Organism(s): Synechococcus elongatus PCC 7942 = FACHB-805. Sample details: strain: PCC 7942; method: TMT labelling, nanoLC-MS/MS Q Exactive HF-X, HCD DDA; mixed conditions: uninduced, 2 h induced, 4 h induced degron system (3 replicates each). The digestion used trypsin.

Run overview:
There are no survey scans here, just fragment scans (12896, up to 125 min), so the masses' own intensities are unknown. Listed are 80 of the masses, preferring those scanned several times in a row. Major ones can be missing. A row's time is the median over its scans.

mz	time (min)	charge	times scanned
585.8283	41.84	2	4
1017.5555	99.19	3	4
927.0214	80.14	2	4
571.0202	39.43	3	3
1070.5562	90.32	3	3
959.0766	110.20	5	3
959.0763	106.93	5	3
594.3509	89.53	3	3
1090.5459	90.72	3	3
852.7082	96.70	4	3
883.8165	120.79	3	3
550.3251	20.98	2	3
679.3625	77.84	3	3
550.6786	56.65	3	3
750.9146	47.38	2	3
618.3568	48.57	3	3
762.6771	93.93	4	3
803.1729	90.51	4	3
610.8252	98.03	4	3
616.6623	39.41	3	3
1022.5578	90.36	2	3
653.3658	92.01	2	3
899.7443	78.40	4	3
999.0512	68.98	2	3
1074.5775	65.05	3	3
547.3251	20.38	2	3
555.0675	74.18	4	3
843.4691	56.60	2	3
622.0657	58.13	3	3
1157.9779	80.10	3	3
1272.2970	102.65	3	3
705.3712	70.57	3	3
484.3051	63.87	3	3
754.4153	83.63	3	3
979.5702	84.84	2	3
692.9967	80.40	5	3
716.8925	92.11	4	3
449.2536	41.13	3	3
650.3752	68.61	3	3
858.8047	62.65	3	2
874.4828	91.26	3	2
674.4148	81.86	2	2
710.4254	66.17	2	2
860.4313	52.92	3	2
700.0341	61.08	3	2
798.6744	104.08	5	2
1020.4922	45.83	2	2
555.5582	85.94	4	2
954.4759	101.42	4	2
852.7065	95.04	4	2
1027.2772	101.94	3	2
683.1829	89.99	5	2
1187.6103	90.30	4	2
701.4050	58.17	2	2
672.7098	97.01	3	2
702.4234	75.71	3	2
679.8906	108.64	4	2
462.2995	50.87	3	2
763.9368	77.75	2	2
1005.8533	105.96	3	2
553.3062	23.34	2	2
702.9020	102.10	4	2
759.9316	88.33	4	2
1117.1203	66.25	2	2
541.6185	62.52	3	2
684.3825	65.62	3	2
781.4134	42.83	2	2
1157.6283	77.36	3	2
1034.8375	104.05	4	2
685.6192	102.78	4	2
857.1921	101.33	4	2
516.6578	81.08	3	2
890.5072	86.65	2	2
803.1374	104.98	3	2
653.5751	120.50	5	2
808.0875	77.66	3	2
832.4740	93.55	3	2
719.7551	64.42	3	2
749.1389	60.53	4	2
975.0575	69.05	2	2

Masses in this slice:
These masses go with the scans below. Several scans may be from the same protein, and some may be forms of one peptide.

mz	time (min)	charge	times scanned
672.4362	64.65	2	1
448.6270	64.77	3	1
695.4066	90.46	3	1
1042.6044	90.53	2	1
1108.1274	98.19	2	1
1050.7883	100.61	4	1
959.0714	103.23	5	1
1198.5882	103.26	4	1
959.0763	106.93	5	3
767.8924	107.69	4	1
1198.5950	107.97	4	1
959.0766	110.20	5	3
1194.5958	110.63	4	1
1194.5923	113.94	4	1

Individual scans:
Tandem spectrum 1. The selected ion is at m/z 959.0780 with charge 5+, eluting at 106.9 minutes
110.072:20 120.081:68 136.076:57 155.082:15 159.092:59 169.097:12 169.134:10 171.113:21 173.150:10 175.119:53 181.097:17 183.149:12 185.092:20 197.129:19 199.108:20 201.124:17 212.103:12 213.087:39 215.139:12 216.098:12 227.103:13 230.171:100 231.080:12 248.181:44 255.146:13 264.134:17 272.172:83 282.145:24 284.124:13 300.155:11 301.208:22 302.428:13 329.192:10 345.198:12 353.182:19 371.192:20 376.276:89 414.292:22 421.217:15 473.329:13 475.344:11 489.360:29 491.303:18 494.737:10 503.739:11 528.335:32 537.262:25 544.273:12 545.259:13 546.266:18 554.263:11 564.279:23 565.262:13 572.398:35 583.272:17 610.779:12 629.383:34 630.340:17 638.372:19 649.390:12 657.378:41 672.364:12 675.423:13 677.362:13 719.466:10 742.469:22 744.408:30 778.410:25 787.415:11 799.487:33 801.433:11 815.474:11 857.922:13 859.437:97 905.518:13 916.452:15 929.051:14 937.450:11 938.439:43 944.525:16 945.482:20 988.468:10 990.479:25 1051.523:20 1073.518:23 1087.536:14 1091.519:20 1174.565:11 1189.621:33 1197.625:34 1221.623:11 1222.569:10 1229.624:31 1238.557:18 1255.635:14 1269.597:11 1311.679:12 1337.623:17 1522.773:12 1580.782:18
Peptide: [+229.1629]-AINESDMTM[+15.9949]VPDPTTAWIDPFM[+15.9949]K[+229.1629]EPTLSMIC[+57.0215]TIYEPR 0.85
Source protein: Glutamine synthetase (Synpcc7942_2156, Q31L83)
Fragment ions:
* 120.081 = Imm-F
* 136.076 = Imm-Y
* 159.092 = Imm-W
* 169.134 = internal VP-CO
* 171.113 = internal PT-CO
* 175.119 = y1
* 181.097 = internal PT-H2O
* 185.092 = internal PD-CO
* 197.129 = internal VP
* 199.108 = internal PT
* 201.124 = internal LS
* 213.087 = internal PD
* 215.139 = internal TL
* 227.103 = internal EP
* 230.171 = whole tag
* 255.146 = y2-NH3
* 272.172 = y2
* 282.145 = internal PTT-H2O
* 300.155 = internal PTT
* 301.208 = b1
* 371.192 = internal PTTA
* 414.292 = b2
* 528.335 = b3
* 546.266 = y4-H2O
* 564.279 = y4
* 583.272 = y9-NH3++
* 629.383 = a4
* 657.378 = b4
* 677.362 = y5
* 744.408 = b5
* 778.410 = y6
* 859.437 = b6
* 938.439 = y7
* 990.479 = b7
* 1051.523 = y8
* 1073.518 = b8-H2O
* 1091.519 = b8
* 1174.565 = b9-CH4SO
* 1197.625 = y18-CH4SO++
* 1229.624 = y18++
* 1238.557 = b9
* 1269.597 = y10
* 1337.623 = b10
* 1522.773 = y23++
* 1580.782 = y13

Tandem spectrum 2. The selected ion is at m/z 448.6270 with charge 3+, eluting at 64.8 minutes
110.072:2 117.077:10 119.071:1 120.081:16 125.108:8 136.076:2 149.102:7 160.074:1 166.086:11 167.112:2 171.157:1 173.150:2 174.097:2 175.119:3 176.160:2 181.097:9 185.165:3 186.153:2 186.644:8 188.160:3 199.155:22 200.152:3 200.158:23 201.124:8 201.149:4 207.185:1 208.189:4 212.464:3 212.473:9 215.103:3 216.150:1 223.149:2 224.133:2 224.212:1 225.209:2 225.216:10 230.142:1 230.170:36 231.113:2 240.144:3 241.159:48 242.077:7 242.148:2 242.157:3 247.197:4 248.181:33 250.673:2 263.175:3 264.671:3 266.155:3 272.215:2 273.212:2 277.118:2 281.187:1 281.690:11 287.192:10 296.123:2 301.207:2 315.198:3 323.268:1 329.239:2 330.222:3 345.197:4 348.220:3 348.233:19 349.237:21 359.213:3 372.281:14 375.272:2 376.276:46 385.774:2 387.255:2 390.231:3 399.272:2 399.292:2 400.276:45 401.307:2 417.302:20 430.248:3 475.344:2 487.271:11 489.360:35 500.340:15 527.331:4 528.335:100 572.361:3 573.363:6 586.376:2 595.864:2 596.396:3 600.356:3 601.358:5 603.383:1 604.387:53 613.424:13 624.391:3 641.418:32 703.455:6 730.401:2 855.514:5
Peptide: [+229.1629]-GIQLVDLK[+229.1629] 0.99
Source protein: Glutamine synthetase (Synpcc7942_2156, Q31L83)
Fragment ions:
* 215.103 = internal VD
* 230.170 = whole tag
* 242.148 = internal IQ
* 287.192 = b1
* 372.281 = a2
* 376.276 = y1
* 400.276 = b2
* 489.360 = y2
* 500.340 = a3
* 528.335 = b3
* 586.376 = y3-H2O
* 604.387 = y3
* 613.424 = a4
* 624.391 = b4-NH3
* 641.418 = b4
* 703.455 = y4
* 855.514 = b6

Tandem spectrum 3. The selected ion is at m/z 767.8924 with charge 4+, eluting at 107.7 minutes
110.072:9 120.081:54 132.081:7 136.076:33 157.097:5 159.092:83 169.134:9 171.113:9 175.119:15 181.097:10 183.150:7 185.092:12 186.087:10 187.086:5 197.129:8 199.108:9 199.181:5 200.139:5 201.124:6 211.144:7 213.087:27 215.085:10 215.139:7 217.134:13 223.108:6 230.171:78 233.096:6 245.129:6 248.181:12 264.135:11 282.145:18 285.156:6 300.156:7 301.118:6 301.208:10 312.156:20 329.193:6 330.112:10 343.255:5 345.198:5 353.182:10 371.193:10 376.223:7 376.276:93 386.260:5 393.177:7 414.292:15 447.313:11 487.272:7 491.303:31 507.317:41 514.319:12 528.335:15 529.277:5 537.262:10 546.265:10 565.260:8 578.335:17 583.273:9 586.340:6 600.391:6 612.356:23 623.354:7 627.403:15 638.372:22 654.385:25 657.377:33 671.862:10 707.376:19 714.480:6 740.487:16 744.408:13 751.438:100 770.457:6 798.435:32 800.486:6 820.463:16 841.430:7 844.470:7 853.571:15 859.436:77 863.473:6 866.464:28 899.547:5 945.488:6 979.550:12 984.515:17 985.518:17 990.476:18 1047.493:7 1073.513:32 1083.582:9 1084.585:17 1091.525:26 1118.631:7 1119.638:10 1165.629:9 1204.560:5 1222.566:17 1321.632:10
Against scan 1, the neutral mass is about 1722.81 Da lighter. Recurring here: scan 1's b1, b2, b3, b4, b5, b6, b7 and b8.
Peptide: [+229.1629]-AINESDMTMVPDPTTAWIDPFMK[+229.1629] 0.90
Source protein: Glutamine synthetase (Synpcc7942_2156, Q31L83)
Fragment ions:
* 120.081 = Imm-F
* 159.092 = Imm-W
* 169.134 = internal VP-CO
* 171.113 = internal PT-CO
* 181.097 = internal PT-H2O
* 185.092 = internal PD-CO
* 197.129 = internal VP
* 199.108 = internal PT
* 213.087 = internal PD
* 215.085 = internal MT-H2O
* 217.134 = internal PF-CO
* 230.171 = whole tag
* 233.096 = internal MT
* 245.129 = internal PF
* 282.145 = internal PTT-H2O
* 300.156 = internal PTT
* 301.208 = b1
* 312.156 = internal VPD
* 371.193 = internal PTTA
* 376.223 = y4++
* 376.276 = y1
* 414.292 = b2
* 507.317 = y2
* 528.335 = b3
* 583.273 = internal PDPTTA
* 654.385 = y3
* 657.377 = b4
* 744.408 = b5
* 751.438 = y4
* 841.430 = b6-H2O
* 859.436 = b6
* 866.464 = y5
* 979.550 = y6
* 990.476 = b7
* 1073.513 = b8-H2O
* 1091.525 = b8
* 1165.629 = y7
* 1204.560 = b9-H2O
* 1222.566 = b9
* 1321.632 = b10

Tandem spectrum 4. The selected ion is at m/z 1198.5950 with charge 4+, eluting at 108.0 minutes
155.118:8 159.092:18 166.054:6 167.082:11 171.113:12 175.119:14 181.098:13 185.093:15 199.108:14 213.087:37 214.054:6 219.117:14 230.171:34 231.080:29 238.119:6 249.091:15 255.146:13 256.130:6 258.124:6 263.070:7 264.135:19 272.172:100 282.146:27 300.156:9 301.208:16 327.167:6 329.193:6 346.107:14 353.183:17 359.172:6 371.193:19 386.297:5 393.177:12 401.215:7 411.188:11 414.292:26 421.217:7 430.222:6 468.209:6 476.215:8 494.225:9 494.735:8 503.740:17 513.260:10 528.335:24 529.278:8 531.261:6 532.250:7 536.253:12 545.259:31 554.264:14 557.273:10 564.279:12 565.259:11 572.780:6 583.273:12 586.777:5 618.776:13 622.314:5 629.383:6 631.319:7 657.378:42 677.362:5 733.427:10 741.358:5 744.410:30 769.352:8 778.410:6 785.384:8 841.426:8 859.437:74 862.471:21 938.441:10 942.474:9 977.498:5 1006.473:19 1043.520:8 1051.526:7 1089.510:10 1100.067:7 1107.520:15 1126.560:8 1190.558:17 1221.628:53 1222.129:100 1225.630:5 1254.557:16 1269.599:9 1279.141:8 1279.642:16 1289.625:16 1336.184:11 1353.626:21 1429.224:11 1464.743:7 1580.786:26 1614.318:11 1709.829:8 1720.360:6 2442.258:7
The same neutral mass as scan 1, at another charge. A modification may sit on another residue here, which would move the fragments between the two sites. Shared peaks include scan 1's y2, y4, y5, y6, y7, y8, y10 and y13.
Peptide: [+229.1629]-AINESDM[+15.9949]TM[+15.9949]VPDPTTAWIDPFMK[+229.1629]EPTLSMIC[+57.0215]TIYEPR 0.90
Source protein: Glutamine synthetase (Synpcc7942_2156, Q31L83)
Fragment ions:
* 159.092 = Imm-W
* 171.113 = internal PT-CO
* 175.119 = y1
* 181.098 = internal PT-H2O
* 185.093 = internal PD-CO
* 199.108 = internal PT
* 213.087 = internal PD
* 230.171 = whole tag
* 231.080 = internal M[+15.9949]T-H2O
* 249.091 = internal M[+15.9949]T
* 255.146 = y2-NH3
* 258.124 = internal AW
* 263.070 = internal DM[+15.9949]
* 272.172 = y2
* 282.146 = internal PTT-H2O
* 300.156 = internal PTT
* 301.208 = b1
* 359.172 = internal TAW
* 371.193 = internal PTTA
* 386.297 = a2
* 401.215 = y3
* 411.188 = internal PDPT
* 414.292 = b2
* 528.335 = b3
* 557.273 = internal PTTAW
* 564.279 = y4
* 583.273 = y9-NH3++
* 629.383 = a4
* 657.378 = b4
* 677.362 = y5
* 733.427 = internal PFMK[+229.1629]
* 744.410 = b5
* 778.410 = y6
* 841.426 = b6-H2O
* 859.437 = b6
* 862.471 = internal PFMK[+229.1629]E
* 938.441 = y7
* 942.474 = b7-CH4SO
* 1006.473 = b7
* 1043.520 = b8-CH4SO
* 1051.526 = y8
* 1089.510 = b8-H2O
* 1107.520 = b8
* 1190.558 = b9-CH4SO
* 1221.628 = y18++
* 1222.129 = y18++ isotope
* 1254.557 = b9
* 1269.599 = y10
* 1279.141 = y19++
* 1279.642 = y19++ isotope
* 1289.625 = b10-CH4SO
* 1353.626 = b10
* 1580.786 = y13
* 1709.829 = y14
* 2442.258 = y18

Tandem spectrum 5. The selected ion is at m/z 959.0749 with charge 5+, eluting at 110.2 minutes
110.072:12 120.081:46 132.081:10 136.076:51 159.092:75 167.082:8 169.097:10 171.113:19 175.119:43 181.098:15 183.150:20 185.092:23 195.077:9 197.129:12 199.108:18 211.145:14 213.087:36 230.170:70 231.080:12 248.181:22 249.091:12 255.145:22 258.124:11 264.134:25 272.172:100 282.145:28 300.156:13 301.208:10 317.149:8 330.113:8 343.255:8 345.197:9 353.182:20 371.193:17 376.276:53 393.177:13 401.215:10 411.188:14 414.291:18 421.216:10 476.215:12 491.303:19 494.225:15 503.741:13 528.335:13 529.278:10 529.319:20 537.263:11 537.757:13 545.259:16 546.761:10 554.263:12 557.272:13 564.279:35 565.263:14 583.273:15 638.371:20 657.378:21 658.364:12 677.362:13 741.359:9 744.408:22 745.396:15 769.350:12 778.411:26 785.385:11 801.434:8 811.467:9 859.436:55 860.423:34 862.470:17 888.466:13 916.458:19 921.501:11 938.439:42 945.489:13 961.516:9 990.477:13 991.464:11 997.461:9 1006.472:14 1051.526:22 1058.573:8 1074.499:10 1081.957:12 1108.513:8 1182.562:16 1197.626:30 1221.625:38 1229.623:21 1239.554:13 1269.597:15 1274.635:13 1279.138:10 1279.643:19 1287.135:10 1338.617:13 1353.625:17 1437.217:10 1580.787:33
Same neutral mass as scan 4, in a different charge state, but 2 min later. Shared peaks include that scan's y5, y6, y7, y8, y10, y13, y18++ and y19++.
Peptide: [+229.1629]-AINESDM[+15.9949]TM[+15.9949]VPDPTTAWIDPFMK[+229.1629]EPTLSMIC[+57.0215]TIYEPR 0.90 or [+229.1629]-AINESDM[+15.9949]TMVPDPTTAWIDPFM[+15.9949]K[+229.1629]EPTLSMIC[+57.0215]TIYEPR 0.05
The peaks do not settle the modification site.
Source protein: Glutamine synthetase (Synpcc7942_2156, Q31L83)
Fragment ions for the leading candidate:
* 120.081 = Imm-F
* 136.076 = Imm-Y
* 159.092 = Imm-W
* 171.113 = internal PT-CO
* 175.119 = y1
* 181.098 = internal PT-H2O
* 185.092 = internal PD-CO
* 197.129 = internal VP
* 199.108 = internal PT
* 213.087 = internal PD
* 230.170 = whole tag
* 231.080 = internal M[+15.9949]T-H2O
* 249.091 = internal M[+15.9949]T
* 255.145 = y2-NH3
* 258.124 = internal AW
* 272.172 = y2
* 282.145 = internal PTT-H2O
* 300.156 = internal PTT
* 301.208 = b1
* 371.193 = internal PTTA
* 401.215 = y3
* 411.188 = internal PDPT
* 414.291 = b2
* 528.335 = b3
* 557.272 = internal PTTAW
* 564.279 = y4
* 583.273 = y9-NH3++
* 657.378 = b4
* 677.362 = y5
* 744.408 = b5
* 778.411 = y6
* 859.436 = b6
* 862.470 = internal PFMK[+229.1629]E
* 938.439 = y7
* 1006.472 = b7
* 1051.526 = y8
* 1182.562 = y9
* 1221.625 = y18++
* 1269.597 = y10
* 1279.138 = y19++
* 1279.643 = y19++ isotope
* 1353.625 = b10
* 1580.787 = y13

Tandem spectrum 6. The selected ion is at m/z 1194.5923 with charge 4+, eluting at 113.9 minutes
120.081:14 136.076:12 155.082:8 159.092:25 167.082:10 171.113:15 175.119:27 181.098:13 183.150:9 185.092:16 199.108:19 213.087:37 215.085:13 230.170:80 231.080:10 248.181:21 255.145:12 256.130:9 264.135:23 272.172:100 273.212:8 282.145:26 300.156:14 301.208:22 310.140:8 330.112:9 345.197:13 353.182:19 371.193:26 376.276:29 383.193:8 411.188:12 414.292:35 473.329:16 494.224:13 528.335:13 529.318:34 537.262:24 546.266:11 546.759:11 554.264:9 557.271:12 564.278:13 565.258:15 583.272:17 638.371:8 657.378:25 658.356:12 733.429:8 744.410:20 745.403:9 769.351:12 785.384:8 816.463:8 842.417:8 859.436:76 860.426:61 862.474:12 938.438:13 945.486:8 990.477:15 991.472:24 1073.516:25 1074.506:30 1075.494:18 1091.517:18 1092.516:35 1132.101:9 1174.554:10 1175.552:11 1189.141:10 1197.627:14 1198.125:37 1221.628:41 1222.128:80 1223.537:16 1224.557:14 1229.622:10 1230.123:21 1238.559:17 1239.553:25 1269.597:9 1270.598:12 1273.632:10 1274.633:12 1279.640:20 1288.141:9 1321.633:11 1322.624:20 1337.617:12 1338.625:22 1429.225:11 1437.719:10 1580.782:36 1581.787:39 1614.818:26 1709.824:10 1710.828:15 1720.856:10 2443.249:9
Compared with scan 5, the neutral mass is about 16.00 Da lighter. Shared peaks include scan 5's b6, y1, y2, y4, y7, y10, y13 and y18++. Shifted by that mass: scan 5's b7 to 990.477, b10 to 1337.617.
Peptide: [+229.1629]-AINESDMTM[+15.9949]VPDPTTAWIDPFMK[+229.1629]EPTLSMIC[+57.0215]TIYEPR 0.90 or [+229.1629]-AINESDMTMVPDPTTAWIDPFM[+15.9949]K[+229.1629]EPTLSMIC[+57.0215]TIYEPR 0.05
The peaks do not settle the modification site.
Source protein: Glutamine synthetase (Synpcc7942_2156, Q31L83)
Fragment ions for the leading candidate:
* 120.081 = Imm-F
* 136.076 = Imm-Y
* 159.092 = Imm-W
* 175.119 = y1
* 230.170 = whole tag
* 255.145 = y2-NH3
* 272.172 = y2
* 273.212 = a1
* 282.145 = internal PTT-H2O
* 300.156 = internal PTT
* 301.208 = b1
* 310.140 = internal PDP
* 371.193 = internal PTTA
* 411.188 = internal PDPT
* 414.292 = b2
* 528.335 = b3
* 546.266 = y4-H2O
* 557.271 = internal PTTAW
* 564.278 = y4
* 583.272 = y9-NH3++
* 657.378 = b4
* 733.429 = internal PFMK[+229.1629]
* 744.410 = b5
* 842.417 = b6-NH3
* 859.436 = b6
* 862.474 = internal PFMK[+229.1629]E
* 938.438 = y7
* 990.477 = b7
* 1073.516 = b8-H2O
* 1074.506 = b8-NH3
* 1091.517 = b8
* 1174.554 = b9-CH4SO
* 1175.552 = b9-CH4SO isotope
* 1221.628 = y18++
* 1222.128 = y18++ isotope
* 1238.559 = b9
* 1239.553 = b9 isotope
* 1269.597 = y10
* 1270.598 = y10 isotope
* 1273.632 = b10-CH4SO
* 1274.633 = b10-CH4SO isotope
* 1337.617 = b10
* 1580.782 = y13
* 1581.787 = y13 isotope
* 1709.824 = y14
* 1710.828 = y14 isotope

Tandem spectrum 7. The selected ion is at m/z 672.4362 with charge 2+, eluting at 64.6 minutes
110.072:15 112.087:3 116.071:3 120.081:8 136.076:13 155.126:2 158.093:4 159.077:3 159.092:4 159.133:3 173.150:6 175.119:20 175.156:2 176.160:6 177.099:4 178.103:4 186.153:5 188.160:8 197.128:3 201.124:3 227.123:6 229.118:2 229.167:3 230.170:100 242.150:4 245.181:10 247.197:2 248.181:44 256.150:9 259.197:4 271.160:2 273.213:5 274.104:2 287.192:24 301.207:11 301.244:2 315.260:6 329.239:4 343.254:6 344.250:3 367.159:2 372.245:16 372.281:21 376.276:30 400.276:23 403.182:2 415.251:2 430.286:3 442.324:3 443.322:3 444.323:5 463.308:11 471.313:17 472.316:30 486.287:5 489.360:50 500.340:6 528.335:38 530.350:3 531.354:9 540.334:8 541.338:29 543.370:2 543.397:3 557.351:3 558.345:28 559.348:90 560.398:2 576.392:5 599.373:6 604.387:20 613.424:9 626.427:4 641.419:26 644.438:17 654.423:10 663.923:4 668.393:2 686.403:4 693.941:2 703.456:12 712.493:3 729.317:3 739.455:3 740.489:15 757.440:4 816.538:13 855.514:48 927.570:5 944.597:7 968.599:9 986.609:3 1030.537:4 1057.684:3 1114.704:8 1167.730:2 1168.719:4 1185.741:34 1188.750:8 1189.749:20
Same neutral mass as scan 2, in a different charge state and at about the same time. Shared peaks include scan 2's b2, b3, b4, b6, y1, y2, y3 and y4.
Peptide: [+229.1629]-GIQLVDLK[+229.1629] 0.99
Source protein: Glutamine synthetase (Synpcc7942_2156, Q31L83)
Fragment ions:
* 230.170 = whole tag
* 259.197 = a1
* 287.192 = b1
* 372.281 = a2
* 376.276 = y1
* 400.276 = b2
* 489.360 = y2
* 500.340 = a3
* 528.335 = b3
* 604.387 = y3
* 613.424 = a4
* 641.419 = b4
* 663.923 = parent-NH3++
* 703.456 = y4
* 712.493 = a5
* 740.489 = b5
* 816.538 = y5
* 855.514 = b6
* 927.570 = y6-NH3
* 944.597 = y6
* 968.599 = b7
* 1057.684 = y7

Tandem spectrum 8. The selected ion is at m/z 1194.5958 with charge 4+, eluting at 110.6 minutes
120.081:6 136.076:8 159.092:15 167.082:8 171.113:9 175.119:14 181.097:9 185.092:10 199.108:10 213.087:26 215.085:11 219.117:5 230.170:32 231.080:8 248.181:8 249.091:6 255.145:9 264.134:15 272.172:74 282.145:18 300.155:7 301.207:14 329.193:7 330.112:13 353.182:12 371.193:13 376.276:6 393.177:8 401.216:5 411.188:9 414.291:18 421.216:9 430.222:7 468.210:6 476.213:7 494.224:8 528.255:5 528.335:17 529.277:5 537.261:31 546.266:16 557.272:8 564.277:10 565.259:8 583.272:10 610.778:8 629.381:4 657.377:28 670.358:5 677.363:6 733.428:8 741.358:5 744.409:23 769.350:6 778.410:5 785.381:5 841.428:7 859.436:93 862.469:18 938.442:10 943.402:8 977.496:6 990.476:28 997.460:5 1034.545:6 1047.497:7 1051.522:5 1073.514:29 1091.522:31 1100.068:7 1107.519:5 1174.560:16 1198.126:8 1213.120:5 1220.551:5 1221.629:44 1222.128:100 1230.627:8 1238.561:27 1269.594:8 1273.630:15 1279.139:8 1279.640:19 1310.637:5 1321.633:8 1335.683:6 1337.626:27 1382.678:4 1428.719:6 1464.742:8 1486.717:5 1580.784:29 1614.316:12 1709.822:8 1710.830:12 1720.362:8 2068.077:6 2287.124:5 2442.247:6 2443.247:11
Same precursor as scan 6, but 3 min earlier. Shared peaks include that scan's y1, y2, y4, y7, y10, y13, y14 and y18++.
Peptide: [+229.1629]-AINESDMTM[+15.9949]VPDPTTAWIDPFMK[+229.1629]EPTLSMIC[+57.0215]TIYEPR 0.90
Source protein: Glutamine synthetase (Synpcc7942_2156, Q31L83)
Fragment ions:
* 120.081 = Imm-F
* 136.076 = Imm-Y
* 159.092 = Imm-W
* 171.113 = internal PT-CO
* 175.119 = y1
* 181.097 = internal PT-H2O
* 185.092 = internal PD-CO
* 199.108 = internal PT
* 213.087 = internal PD
* 230.170 = whole tag
* 231.080 = internal TM[+15.9949]-H2O
* 249.091 = internal TM[+15.9949]
* 255.145 = y2-NH3
* 272.172 = y2
* 282.145 = internal PTT-H2O
* 300.155 = internal PTT
* 301.207 = b1
* 371.193 = internal PTTA
* 401.216 = y3
* 411.188 = internal PDPT
* 414.291 = b2
* 528.335 = b3
* 546.266 = y4-H2O
* 557.272 = internal PTTAW
* 564.277 = y4
* 583.272 = y9-NH3++
* 629.381 = a4
* 657.377 = b4
* 670.358 = internal PTTAWI
* 677.363 = y5
* 733.428 = internal PFMK[+229.1629]
* 744.409 = b5
* 778.410 = y6
* 841.428 = b6-H2O
* 859.436 = b6
* 862.469 = internal PFMK[+229.1629]E
* 938.442 = y7
* 990.476 = b7
* 1051.522 = y8
* 1073.514 = b8-H2O
* 1091.522 = b8
* 1174.560 = b9-CH4SO
* 1213.120 = y18-NH3++
* 1220.551 = b9-H2O
* 1221.629 = y18++
* 1222.128 = y18++ isotope
* 1238.561 = b9
* 1269.594 = y10
* 1273.630 = b10-CH4SO
* 1279.139 = y19++
* 1279.640 = y19++ isotope
* 1335.683 = y20++
* 1337.626 = b10
* 1382.678 = y11
* 1428.719 = y21++
* 1580.784 = y13
* 1709.822 = y14
* 1710.830 = y14 isotope
* 2442.247 = y18
* 2443.247 = y18 isotope

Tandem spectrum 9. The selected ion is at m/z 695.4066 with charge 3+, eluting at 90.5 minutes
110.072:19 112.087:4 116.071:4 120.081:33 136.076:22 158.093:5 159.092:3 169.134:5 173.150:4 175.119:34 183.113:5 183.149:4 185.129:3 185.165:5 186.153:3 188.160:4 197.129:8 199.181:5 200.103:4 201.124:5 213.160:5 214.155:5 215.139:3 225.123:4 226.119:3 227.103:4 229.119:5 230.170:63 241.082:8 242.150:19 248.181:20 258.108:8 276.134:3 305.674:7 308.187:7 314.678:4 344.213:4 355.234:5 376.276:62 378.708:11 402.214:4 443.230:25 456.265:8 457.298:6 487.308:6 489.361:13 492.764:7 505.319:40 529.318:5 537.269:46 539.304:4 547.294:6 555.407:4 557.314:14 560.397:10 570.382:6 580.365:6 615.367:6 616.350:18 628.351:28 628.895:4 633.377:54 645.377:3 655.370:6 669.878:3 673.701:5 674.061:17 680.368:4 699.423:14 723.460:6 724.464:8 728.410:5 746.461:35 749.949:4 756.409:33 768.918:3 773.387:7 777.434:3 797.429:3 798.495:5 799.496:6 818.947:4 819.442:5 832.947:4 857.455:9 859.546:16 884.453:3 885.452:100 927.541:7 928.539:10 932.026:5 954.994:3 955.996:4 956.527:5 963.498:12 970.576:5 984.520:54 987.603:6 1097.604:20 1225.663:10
Peptide: [+229.1629]-PETAQEVLQLIQEK[+229.1629] 0.99
Source protein: Glutamine synthetase (Synpcc7942_2156, Q31L83)
Fragment ions:
* 185.165 = internal VL-CO
* 200.103 = internal AQ
* 201.124 = internal EV-CO
* 213.160 = internal VL
* 214.155 = internal LQ-CO
* 229.119 = internal EV
* 230.170 = whole tag
* 242.150 = internal LQ
* 258.108 = internal QE
* 308.187 = y3-H2O++
* 355.234 = internal LQL
* 376.276 = y1
* 456.265 = b2
* 487.308 = y2-H2O
* 505.319 = y2
* 529.318 = a3
* 539.304 = b3-H2O
* 557.314 = b3
* 615.367 = y3-H2O
* 616.350 = y3-NH3
* 628.351 = b4
* 633.377 = y3
* 728.410 = a5
* 746.461 = y4
* 756.409 = b5
* 857.455 = a6
* 859.546 = y5
* 885.452 = b6
* 956.527 = a7
* 970.576 = y6-NH3
* 984.520 = b7
* 987.603 = y6
* 1097.604 = b8
* 1225.663 = b9
Probably co-isolated: [+229.1629]-NILEVEFQGVYALK[+229.1629] (3+, m/z 694.41): b2 457.298, y2 489.361, y3 560.397, b3 570.382, b4 699.423, y4 723.460, b5 798.495, b6 927.541

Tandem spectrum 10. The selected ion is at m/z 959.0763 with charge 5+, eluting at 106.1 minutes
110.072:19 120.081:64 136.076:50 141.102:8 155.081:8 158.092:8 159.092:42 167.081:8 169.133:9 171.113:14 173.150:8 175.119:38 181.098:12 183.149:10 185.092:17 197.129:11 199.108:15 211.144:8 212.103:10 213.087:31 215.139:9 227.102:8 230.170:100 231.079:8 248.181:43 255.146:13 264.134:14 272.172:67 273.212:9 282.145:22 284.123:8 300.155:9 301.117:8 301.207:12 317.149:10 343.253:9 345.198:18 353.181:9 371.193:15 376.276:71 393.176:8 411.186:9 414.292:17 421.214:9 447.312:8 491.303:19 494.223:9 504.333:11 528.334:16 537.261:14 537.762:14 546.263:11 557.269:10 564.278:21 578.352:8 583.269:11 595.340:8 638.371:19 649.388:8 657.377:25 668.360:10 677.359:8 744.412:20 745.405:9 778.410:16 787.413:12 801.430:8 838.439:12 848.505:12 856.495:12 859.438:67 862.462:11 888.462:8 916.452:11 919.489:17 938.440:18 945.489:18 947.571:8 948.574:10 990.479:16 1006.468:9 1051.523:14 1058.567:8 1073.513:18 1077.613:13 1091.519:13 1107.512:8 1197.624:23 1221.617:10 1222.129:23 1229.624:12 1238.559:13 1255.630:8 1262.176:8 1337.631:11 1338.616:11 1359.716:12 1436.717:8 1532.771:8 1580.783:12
The same neutral mass as scan 4, at another charge, but 2 min earlier. A modification may sit on another residue here, which would move the fragments between the two sites. Shared peaks include that scan's y1, y2, y4, y5, y6, y7, y8 and y13.
Peptide: [+229.1629]-AINESDMTM[+15.9949]VPDPTTAWIDPFM[+15.9949]K[+229.1629]EPTLSMIC[+57.0215]TIYEPR 0.90 or [+229.1629]-AINESDMTM[+15.9949]VPDPTTAWIDPFMK[+229.1629]EPTLSM[+15.9949]IC[+57.0215]TIYEPR 0.10
The peaks do not settle the modification site.
Source protein: Glutamine synthetase (Synpcc7942_2156, Q31L83)
Fragment ions for the leading candidate:
* 120.081 = Imm-F
* 136.076 = Imm-Y
* 158.092 = y1-NH3
* 159.092 = Imm-W
* 175.119 = y1
* 230.170 = whole tag
* 255.146 = y2-NH3
* 272.172 = y2
* 273.212 = a1
* 282.145 = internal PTT-H2O
* 300.155 = internal PTT
* 301.207 = b1
* 371.193 = internal PTTA
* 411.186 = internal PDPT
* 414.292 = b2
* 528.334 = b3
* 546.263 = y4-H2O
* 557.269 = internal PTTAW
* 564.278 = y4
* 583.269 = y9-NH3++
* 657.377 = b4
* 677.359 = y5
* 744.412 = b5
* 778.410 = y6
* 859.438 = b6
* 938.440 = y7
* 990.479 = b7
* 1051.523 = y8
* 1073.513 = b8-H2O
* 1091.519 = b8
* 1197.624 = y18-CH4SO++
* 1229.624 = y18++
* 1238.559 = b9
* 1337.631 = b10
* 1436.717 = y21++
* 1580.783 = y13

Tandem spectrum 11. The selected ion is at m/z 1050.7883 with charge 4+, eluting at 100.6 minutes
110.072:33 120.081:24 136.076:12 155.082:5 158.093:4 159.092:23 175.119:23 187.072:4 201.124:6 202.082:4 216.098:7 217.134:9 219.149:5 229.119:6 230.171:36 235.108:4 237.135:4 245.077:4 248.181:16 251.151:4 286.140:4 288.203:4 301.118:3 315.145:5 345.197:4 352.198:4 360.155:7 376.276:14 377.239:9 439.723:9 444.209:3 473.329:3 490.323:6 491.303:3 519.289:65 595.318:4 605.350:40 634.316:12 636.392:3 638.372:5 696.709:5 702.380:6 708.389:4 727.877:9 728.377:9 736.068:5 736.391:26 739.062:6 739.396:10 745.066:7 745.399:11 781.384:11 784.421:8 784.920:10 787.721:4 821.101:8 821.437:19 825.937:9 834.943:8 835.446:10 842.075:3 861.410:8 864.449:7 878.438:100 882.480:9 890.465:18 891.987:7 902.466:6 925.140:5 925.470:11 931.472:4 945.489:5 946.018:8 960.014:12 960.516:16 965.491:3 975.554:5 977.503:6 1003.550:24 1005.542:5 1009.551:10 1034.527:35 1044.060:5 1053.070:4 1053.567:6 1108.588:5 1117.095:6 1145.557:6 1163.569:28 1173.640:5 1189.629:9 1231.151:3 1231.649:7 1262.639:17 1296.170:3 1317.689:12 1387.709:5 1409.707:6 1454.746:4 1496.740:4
Peptide: [+229.1629]-FIDMPGIWQHLTLHVSQIDENSFVEGVPFDGSSIR 0.99
Source protein: Glutamine synthetase (Synpcc7942_2156, Q31L83)
Fragment ions:
* 110.072 = Imm-H
* 120.081 = Imm-F
* 155.082 = internal PG
* 158.093 = y1-NH3
* 159.092 = Imm-W
* 175.119 = y1
* 187.072 = internal EG
* 201.124 = internal SI
* 202.082 = internal NS
* 216.098 = internal SQ
* 229.119 = internal ID
* 230.171 = whole tag
* 235.108 = internal SF
* 237.135 = internal HV
* 245.077 = internal DE
* 251.151 = internal HL
* 286.140 = internal VEG
* 288.203 = y2
* 315.145 = internal WQ
* 352.198 = internal HLT
* 360.155 = internal PFD
* 377.239 = b1
* 439.723 = y8++
* 444.209 = internal SQID
* 490.323 = b2
* 519.289 = y5
* 605.350 = b3
* 634.316 = y6
* 702.380 = b16+++
* 727.877 = b10++
* 728.377 = b10++ isotope
* 736.391 = b4
* 745.066 = b17+++
* 745.399 = b17+++ isotope
* 781.384 = y7
* 784.421 = b11++
* 784.920 = b11++ isotope
* 821.101 = b19+++
* 821.437 = b19+++ isotope
* 825.937 = b12-H2O++
* 834.943 = b12++
* 835.446 = b12++ isotope
* 861.410 = y8-NH3
* 878.438 = y8
* 882.480 = b13-H2O++
* 890.465 = b6
* 960.014 = b14++
* 960.516 = b14++ isotope
* 975.554 = a7
* 977.503 = y9
* 1003.550 = b7
* 1009.551 = b15++
* 1034.527 = y10
* 1044.060 = b16-H2O++
* 1053.070 = b16++
* 1053.567 = b16++ isotope
* 1108.588 = b17-NH3++
* 1117.095 = b17++
* 1145.557 = y11-H2O
* 1163.569 = y11
* 1173.640 = b18++
* 1189.629 = b8
* 1231.151 = b19++
* 1231.649 = b19++ isotope
* 1262.639 = y12
* 1317.689 = b9
* 1409.707 = y13
* 1454.746 = b10
* 1496.740 = y14

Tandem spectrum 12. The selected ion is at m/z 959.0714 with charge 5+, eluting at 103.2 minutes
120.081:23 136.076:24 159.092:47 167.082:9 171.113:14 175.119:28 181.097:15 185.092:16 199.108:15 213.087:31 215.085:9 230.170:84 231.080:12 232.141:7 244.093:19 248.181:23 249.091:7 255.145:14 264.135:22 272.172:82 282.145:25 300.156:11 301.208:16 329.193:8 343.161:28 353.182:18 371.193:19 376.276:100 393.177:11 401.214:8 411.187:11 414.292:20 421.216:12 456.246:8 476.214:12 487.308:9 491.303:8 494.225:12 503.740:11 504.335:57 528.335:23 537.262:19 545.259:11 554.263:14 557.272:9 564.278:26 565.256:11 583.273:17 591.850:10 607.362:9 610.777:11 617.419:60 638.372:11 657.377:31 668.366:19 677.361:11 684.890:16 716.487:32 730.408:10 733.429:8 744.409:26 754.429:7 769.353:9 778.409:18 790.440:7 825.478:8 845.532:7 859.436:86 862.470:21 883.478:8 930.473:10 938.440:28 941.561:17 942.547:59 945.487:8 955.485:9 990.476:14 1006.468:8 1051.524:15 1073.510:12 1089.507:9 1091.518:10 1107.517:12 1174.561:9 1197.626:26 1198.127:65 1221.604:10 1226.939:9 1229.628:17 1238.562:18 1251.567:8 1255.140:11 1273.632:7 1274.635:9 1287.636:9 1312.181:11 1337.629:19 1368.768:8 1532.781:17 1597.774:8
The same precursor as scan 5, but 7 min earlier. A modification may sit on another residue here, which would move the fragments between the two sites. Recurring here: that scan's y1, y2, y3, y4, y5, y6, y7 and y8.
Peptide: [+229.1629]-AINESDM[+15.9949]TMVPDPTTAWIDPFMK[+229.1629]EPTLSM[+15.9949]IC[+57.0215]TIYEPR 0.55 or [+229.1629]-AINESDM[+15.9949]TMVPDPTTAWIDPFM[+15.9949]K[+229.1629]EPTLSMIC[+57.0215]TIYEPR 0.40
The peaks do not settle the modification site.
Source protein: Glutamine synthetase (Synpcc7942_2156, Q31L83)
Fragment ions for the leading candidate:
* 120.081 = Imm-F
* 136.076 = Imm-Y
* 159.092 = Imm-W
* 175.119 = y1
* 230.170 = whole tag
* 255.145 = y2-NH3
* 272.172 = y2
* 282.145 = internal PTT-H2O
* 300.156 = internal PTT
* 301.208 = b1
* 371.193 = internal PTTA
* 401.214 = y3
* 411.187 = internal PDPT
* 414.292 = b2
* 528.335 = b3
* 557.272 = internal PTTAW
* 564.278 = y4
* 583.273 = internal PDPTTA
* 657.377 = b4
* 677.361 = y5
* 733.429 = internal PFMK[+229.1629]
* 744.409 = b5
* 778.409 = y6
* 859.436 = b6
* 862.470 = internal PFMK[+229.1629]E
* 938.440 = y7
* 1006.468 = b7
* 1051.524 = y8
* 1089.507 = b8-H2O
* 1107.517 = b8
* 1174.561 = b9-CH4SO
* 1197.626 = y18-CH4SO++
* 1198.127 = y18-CH4SO++ isotope
* 1229.628 = y18++
* 1238.562 = b9
* 1273.632 = b10-CH4SO
* 1274.635 = b10-CH4SO isotope
* 1337.629 = b10
* 1532.781 = y13-CH4SO
* 1597.774 = parent+++

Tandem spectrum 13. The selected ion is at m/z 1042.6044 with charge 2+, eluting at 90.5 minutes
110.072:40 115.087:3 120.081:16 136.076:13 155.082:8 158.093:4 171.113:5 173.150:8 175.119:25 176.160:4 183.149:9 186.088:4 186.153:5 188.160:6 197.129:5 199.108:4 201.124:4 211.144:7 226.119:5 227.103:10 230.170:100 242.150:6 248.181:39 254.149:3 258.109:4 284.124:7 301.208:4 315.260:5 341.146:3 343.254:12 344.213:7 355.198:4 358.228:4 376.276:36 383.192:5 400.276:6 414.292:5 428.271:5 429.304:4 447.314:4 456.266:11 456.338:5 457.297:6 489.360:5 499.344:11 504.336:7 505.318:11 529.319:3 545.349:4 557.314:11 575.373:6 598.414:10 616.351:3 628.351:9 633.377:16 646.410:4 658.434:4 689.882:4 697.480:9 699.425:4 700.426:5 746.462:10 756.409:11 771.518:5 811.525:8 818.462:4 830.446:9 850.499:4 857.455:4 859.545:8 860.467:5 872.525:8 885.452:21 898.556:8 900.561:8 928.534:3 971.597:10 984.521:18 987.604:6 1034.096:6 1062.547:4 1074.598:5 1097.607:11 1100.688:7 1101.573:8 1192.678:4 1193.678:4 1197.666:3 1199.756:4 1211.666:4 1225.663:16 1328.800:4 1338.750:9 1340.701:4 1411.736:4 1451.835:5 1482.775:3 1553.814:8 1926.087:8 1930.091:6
The same neutral mass as scan 9, at another charge and at about the same time. The peaks in common include scan 9's b8, b9, y1, y2, y3, y4, y5 and y6.
Peptide: [+229.1629]-PETAQEVLQLIQEK[+229.1629] 0.99
Source protein: Glutamine synthetase (Synpcc7942_2156, Q31L83)
Fragment ions:
* 230.170 = whole tag
* 376.276 = y1
* 428.271 = a2
* 456.266 = b2
* 505.318 = y2
* 529.319 = a3
* 557.314 = b3
* 616.351 = y3-NH3
* 628.351 = b4
* 633.377 = y3
* 746.462 = y4
* 756.409 = b5
* 857.455 = a6
* 859.545 = y5
* 885.452 = b6
* 984.521 = b7
* 987.604 = y6
* 1034.096 = parent-NH3++
* 1097.607 = b8
* 1100.688 = y7
* 1197.666 = a9
* 1199.756 = y8
* 1225.663 = b9
* 1328.800 = y9
* 1338.750 = b10
* 1451.835 = b11
Probably co-isolated: [+229.1629]-GIVVVNSPEGNTIAAAEHTLAM[+15.9949]MLSLSR (3+, m/z 1042.89): y1 175.119, b2 400.276, b3 499.344, b4 598.414, b5 697.480, b6 811.525, b7 898.556

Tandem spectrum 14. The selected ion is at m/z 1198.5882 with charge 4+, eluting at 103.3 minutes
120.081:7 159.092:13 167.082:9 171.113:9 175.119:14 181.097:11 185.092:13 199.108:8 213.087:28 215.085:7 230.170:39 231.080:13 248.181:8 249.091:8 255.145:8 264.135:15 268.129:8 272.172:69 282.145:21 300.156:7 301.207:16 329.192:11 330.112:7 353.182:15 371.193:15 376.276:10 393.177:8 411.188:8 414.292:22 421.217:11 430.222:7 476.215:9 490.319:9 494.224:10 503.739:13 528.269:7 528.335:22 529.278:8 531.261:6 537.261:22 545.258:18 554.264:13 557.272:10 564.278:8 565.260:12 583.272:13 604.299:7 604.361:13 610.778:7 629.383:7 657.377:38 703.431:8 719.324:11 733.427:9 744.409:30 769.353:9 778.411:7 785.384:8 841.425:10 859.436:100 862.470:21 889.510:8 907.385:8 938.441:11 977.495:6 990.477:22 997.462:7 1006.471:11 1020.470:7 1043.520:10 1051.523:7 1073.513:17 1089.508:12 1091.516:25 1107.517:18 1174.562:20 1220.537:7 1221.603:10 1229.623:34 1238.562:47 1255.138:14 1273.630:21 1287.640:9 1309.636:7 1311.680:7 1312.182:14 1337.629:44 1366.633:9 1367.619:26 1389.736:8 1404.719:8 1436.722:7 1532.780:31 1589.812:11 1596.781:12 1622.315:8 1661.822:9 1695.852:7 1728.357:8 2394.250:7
Same neutral mass as scan 5, in a different charge state, but 7 min earlier. A modification may sit on another residue here, which would move the fragments between the two sites. Recurring here: that scan's b6, b7, y1, y2, y4, y6, y7 and y8.
Peptide: [+229.1629]-AINESDM[+15.9949]TMVPDPTTAWIDPFMK[+229.1629]EPTLSM[+15.9949]IC[+57.0215]TIYEPR 0.95
Source protein: Glutamine synthetase (Synpcc7942_2156, Q31L83)
Fragment ions:
* 120.081 = Imm-F
* 159.092 = Imm-W
* 175.119 = y1
* 230.170 = whole tag
* 255.145 = y2-NH3
* 272.172 = y2
* 282.145 = internal PTT-H2O
* 300.156 = internal PTT
* 301.207 = b1
* 371.193 = internal PTTA
* 411.188 = internal PDPT
* 414.292 = b2
* 528.335 = b3
* 557.272 = internal PTTAW
* 564.278 = y4
* 583.272 = internal PDPTTA
* 629.383 = a4
* 657.377 = b4
* 733.427 = internal PFMK[+229.1629]
* 744.409 = b5
* 778.411 = y6
* 841.425 = b6-H2O
* 859.436 = b6
* 862.470 = internal PFMK[+229.1629]E
* 938.441 = y7
* 1006.471 = b7
* 1043.520 = b8-CH4SO
* 1051.523 = y8
* 1089.508 = b8-H2O
* 1107.517 = b8
* 1174.562 = b9-CH4SO
* 1229.623 = y18++
* 1238.562 = b9
* 1273.630 = b10-CH4SO
* 1309.636 = a10
* 1337.629 = b10
* 1404.719 = y21-CH4SO++
* 1436.722 = y21++
* 1532.780 = y13-CH4SO
* 1596.781 = y13
* 1661.822 = y14-CH4SO
* 2394.250 = y18-CH4SO

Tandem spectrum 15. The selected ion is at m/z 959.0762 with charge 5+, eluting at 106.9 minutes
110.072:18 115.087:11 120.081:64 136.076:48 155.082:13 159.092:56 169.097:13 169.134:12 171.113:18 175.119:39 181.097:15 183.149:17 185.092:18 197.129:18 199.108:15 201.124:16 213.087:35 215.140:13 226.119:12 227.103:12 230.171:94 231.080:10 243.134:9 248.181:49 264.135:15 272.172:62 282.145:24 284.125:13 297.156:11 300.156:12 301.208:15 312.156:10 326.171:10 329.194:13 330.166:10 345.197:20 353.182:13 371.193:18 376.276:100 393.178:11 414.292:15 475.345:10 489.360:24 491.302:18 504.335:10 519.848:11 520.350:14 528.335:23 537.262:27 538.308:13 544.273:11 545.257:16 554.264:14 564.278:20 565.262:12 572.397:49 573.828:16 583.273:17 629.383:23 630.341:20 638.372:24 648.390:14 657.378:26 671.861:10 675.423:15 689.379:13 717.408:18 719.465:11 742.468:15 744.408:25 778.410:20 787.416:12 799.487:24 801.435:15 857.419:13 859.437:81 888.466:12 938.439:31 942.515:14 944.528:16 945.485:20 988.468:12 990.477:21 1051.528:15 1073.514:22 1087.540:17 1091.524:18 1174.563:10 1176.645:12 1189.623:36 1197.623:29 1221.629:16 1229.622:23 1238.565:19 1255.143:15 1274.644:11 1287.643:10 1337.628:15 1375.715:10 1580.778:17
The same precursor as scan 10. Recurring here: scan 10's y1, y2, y4, y6, y7, y8, y13 and y18++.
Peptide: [+229.1629]-AINESDMTM[+15.9949]VPDPTTAWIDPFM[+15.9949]K[+229.1629]EPTLSMIC[+57.0215]TIYEPR 0.90 or [+229.1629]-AINESDMTM[+15.9949]VPDPTTAWIDPFMK[+229.1629]EPTLSM[+15.9949]IC[+57.0215]TIYEPR 0.10
The peaks do not settle the modification site.
Source protein: Glutamine synthetase (Synpcc7942_2156, Q31L83)
Fragment ions for the leading candidate:
* 120.081 = Imm-F
* 136.076 = Imm-Y
* 159.092 = Imm-W
* 175.119 = y1
* 230.171 = whole tag
* 272.172 = y2
* 282.145 = internal PTT-H2O
* 300.156 = internal PTT
* 301.208 = b1
* 312.156 = internal VPD
* 326.171 = internal IDP
* 371.193 = internal PTTA
* 414.292 = b2
* 528.335 = b3
* 564.278 = y4
* 583.273 = y9-NH3++
* 629.383 = a4
* 657.378 = b4
* 744.408 = b5
* 778.410 = y6
* 859.437 = b6
* 938.439 = y7
* 990.477 = b7
* 1051.528 = y8
* 1073.514 = b8-H2O
* 1091.524 = b8
* 1174.563 = b9-CH4SO
* 1197.623 = y18-CH4SO++
* 1229.622 = y18++
* 1238.565 = b9
* 1337.628 = b10
* 1580.778 = y13

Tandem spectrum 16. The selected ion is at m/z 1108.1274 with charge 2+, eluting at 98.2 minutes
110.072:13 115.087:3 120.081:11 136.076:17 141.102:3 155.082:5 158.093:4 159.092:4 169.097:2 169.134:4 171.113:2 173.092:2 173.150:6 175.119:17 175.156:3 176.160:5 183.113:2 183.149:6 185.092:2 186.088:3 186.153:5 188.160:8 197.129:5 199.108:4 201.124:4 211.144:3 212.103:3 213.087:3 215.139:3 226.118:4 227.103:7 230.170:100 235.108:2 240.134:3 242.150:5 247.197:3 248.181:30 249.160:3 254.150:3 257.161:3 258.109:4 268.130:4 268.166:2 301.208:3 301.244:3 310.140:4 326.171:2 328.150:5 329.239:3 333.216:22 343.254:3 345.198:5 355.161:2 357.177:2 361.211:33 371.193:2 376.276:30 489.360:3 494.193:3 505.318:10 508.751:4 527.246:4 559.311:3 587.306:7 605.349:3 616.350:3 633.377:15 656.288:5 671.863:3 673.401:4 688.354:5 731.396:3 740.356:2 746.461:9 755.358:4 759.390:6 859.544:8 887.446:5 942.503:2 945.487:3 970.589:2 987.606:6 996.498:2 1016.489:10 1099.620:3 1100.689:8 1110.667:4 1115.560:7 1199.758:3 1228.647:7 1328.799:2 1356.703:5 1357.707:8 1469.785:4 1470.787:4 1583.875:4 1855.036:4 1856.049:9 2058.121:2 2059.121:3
Relative to scan 9, this peptide measures about 131.04 Da heavier. The peaks in common include that scan's y1, y2, y3, y4, y5 and y6. Moved by the same mass: scan 9's b2 to 587.306 (b3 here), b3 to 688.354 (b4 here), b4 to 759.390 (b5 here), b5 to 887.446 (b6 here), b6 to 1016.489 (b7 here).
Peptide: [+229.1629]-MPETAQEVLQLIQEK[+229.1629] 0.99
Source protein: Glutamine synthetase (Synpcc7942_2156, Q31L83)
Fragment ions:
* 230.170 = whole tag
* 310.140 = internal PET-H2O
* 328.150 = internal PET
* 333.216 = a1
* 357.177 = internal QEV
* 361.211 = b1
* 371.193 = internal IQE
* 376.276 = y1
* 505.318 = y2
* 527.246 = internal PETAQ
* 559.311 = a3
* 587.306 = b3
* 616.350 = y3-NH3
* 633.377 = y3
* 656.288 = internal PETAQE
* 688.354 = b4
* 731.396 = a5
* 746.461 = y4
* 759.390 = b5
* 859.544 = y5
* 887.446 = b6
* 987.606 = y6
* 1016.489 = b7
* 1099.620 = parent-NH3++
* 1100.689 = y7
* 1115.560 = b8
* 1199.758 = y8
* 1228.647 = b9
* 1328.799 = y9
* 1356.703 = b10
* 1357.707 = b10 isotope
* 1469.785 = b11
* 1470.787 = b11 isotope
* 1855.036 = y14

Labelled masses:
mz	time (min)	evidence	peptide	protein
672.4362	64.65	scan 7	[+229.1629]-GIQLVDLK[+229.1629]	Glutamine synthetase (Q31L83)
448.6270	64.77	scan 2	[+229.1629]-GIQLVDLK[+229.1629]	Glutamine synthetase (Q31L83)
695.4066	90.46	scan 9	[+229.1629]-PETAQEVLQLIQEK[+229.1629]	Glutamine synthetase (Q31L83)
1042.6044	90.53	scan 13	[+229.1629]-PETAQEVLQLIQEK[+229.1629]	Glutamine synthetase (Q31L83)
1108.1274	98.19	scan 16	[+229.1629]-MPETAQEVLQLIQEK[+229.1629]	Glutamine synthetase (Q31L83)
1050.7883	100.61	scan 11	[+229.1629]-FIDMPGIWQHLTLHVSQIDENSFVEGVPFDGSSIR	Glutamine synthetase (Q31L83)
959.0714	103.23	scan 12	[+229.1629]-AINESDM[+15.9949]TMVPDPTTAWIDPFMK[+229.1629]EPTLSM[+15.9949]IC[+57.0215]TIYEPR (site uncertain)	Glutamine synthetase (Q31L83)
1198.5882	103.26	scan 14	[+229.1629]-AINESDM[+15.9949]TMVPDPTTAWIDPFMK[+229.1629]EPTLSM[+15.9949]IC[+57.0215]TIYEPR	Glutamine synthetase (Q31L83)
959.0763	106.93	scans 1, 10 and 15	[+229.1629]-AINESDMTM[+15.9949]VPDPTTAWIDPFM[+15.9949]K[+229.1629]EPTLSMIC[+57.0215]TIYEPR (site uncertain)	Glutamine synthetase (Q31L83)
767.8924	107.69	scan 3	[+229.1629]-AINESDMTMVPDPTTAWIDPFMK[+229.1629]	Glutamine synthetase (Q31L83)
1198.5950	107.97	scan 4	[+229.1629]-AINESDM[+15.9949]TM[+15.9949]VPDPTTAWIDPFMK[+229.1629]EPTLSMIC[+57.0215]TIYEPR	Glutamine synthetase (Q31L83)
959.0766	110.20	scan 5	[+229.1629]-AINESDM[+15.9949]TM[+15.9949]VPDPTTAWIDPFMK[+229.1629]EPTLSMIC[+57.0215]TIYEPR (site uncertain)	Glutamine synthetase (Q31L83)
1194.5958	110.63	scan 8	[+229.1629]-AINESDMTM[+15.9949]VPDPTTAWIDPFMK[+229.1629]EPTLSMIC[+57.0215]TIYEPR	Glutamine synthetase (Q31L83)
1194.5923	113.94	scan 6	[+229.1629]-AINESDMTM[+15.9949]VPDPTTAWIDPFMK[+229.1629]EPTLSMIC[+57.0215]TIYEPR (site uncertain)	Glutamine synthetase (Q31L83)

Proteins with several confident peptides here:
- Scans 1, 2, 3, 4, 5, 6, 7, 8, 9, 10, 11, 12, 13, 14, 15 and 16: 6 peptides of Glutamine synthetase (Synpcc7942_2156, Q31L83). These scans cover residues 1-58 and 62-98 of its 473 residues.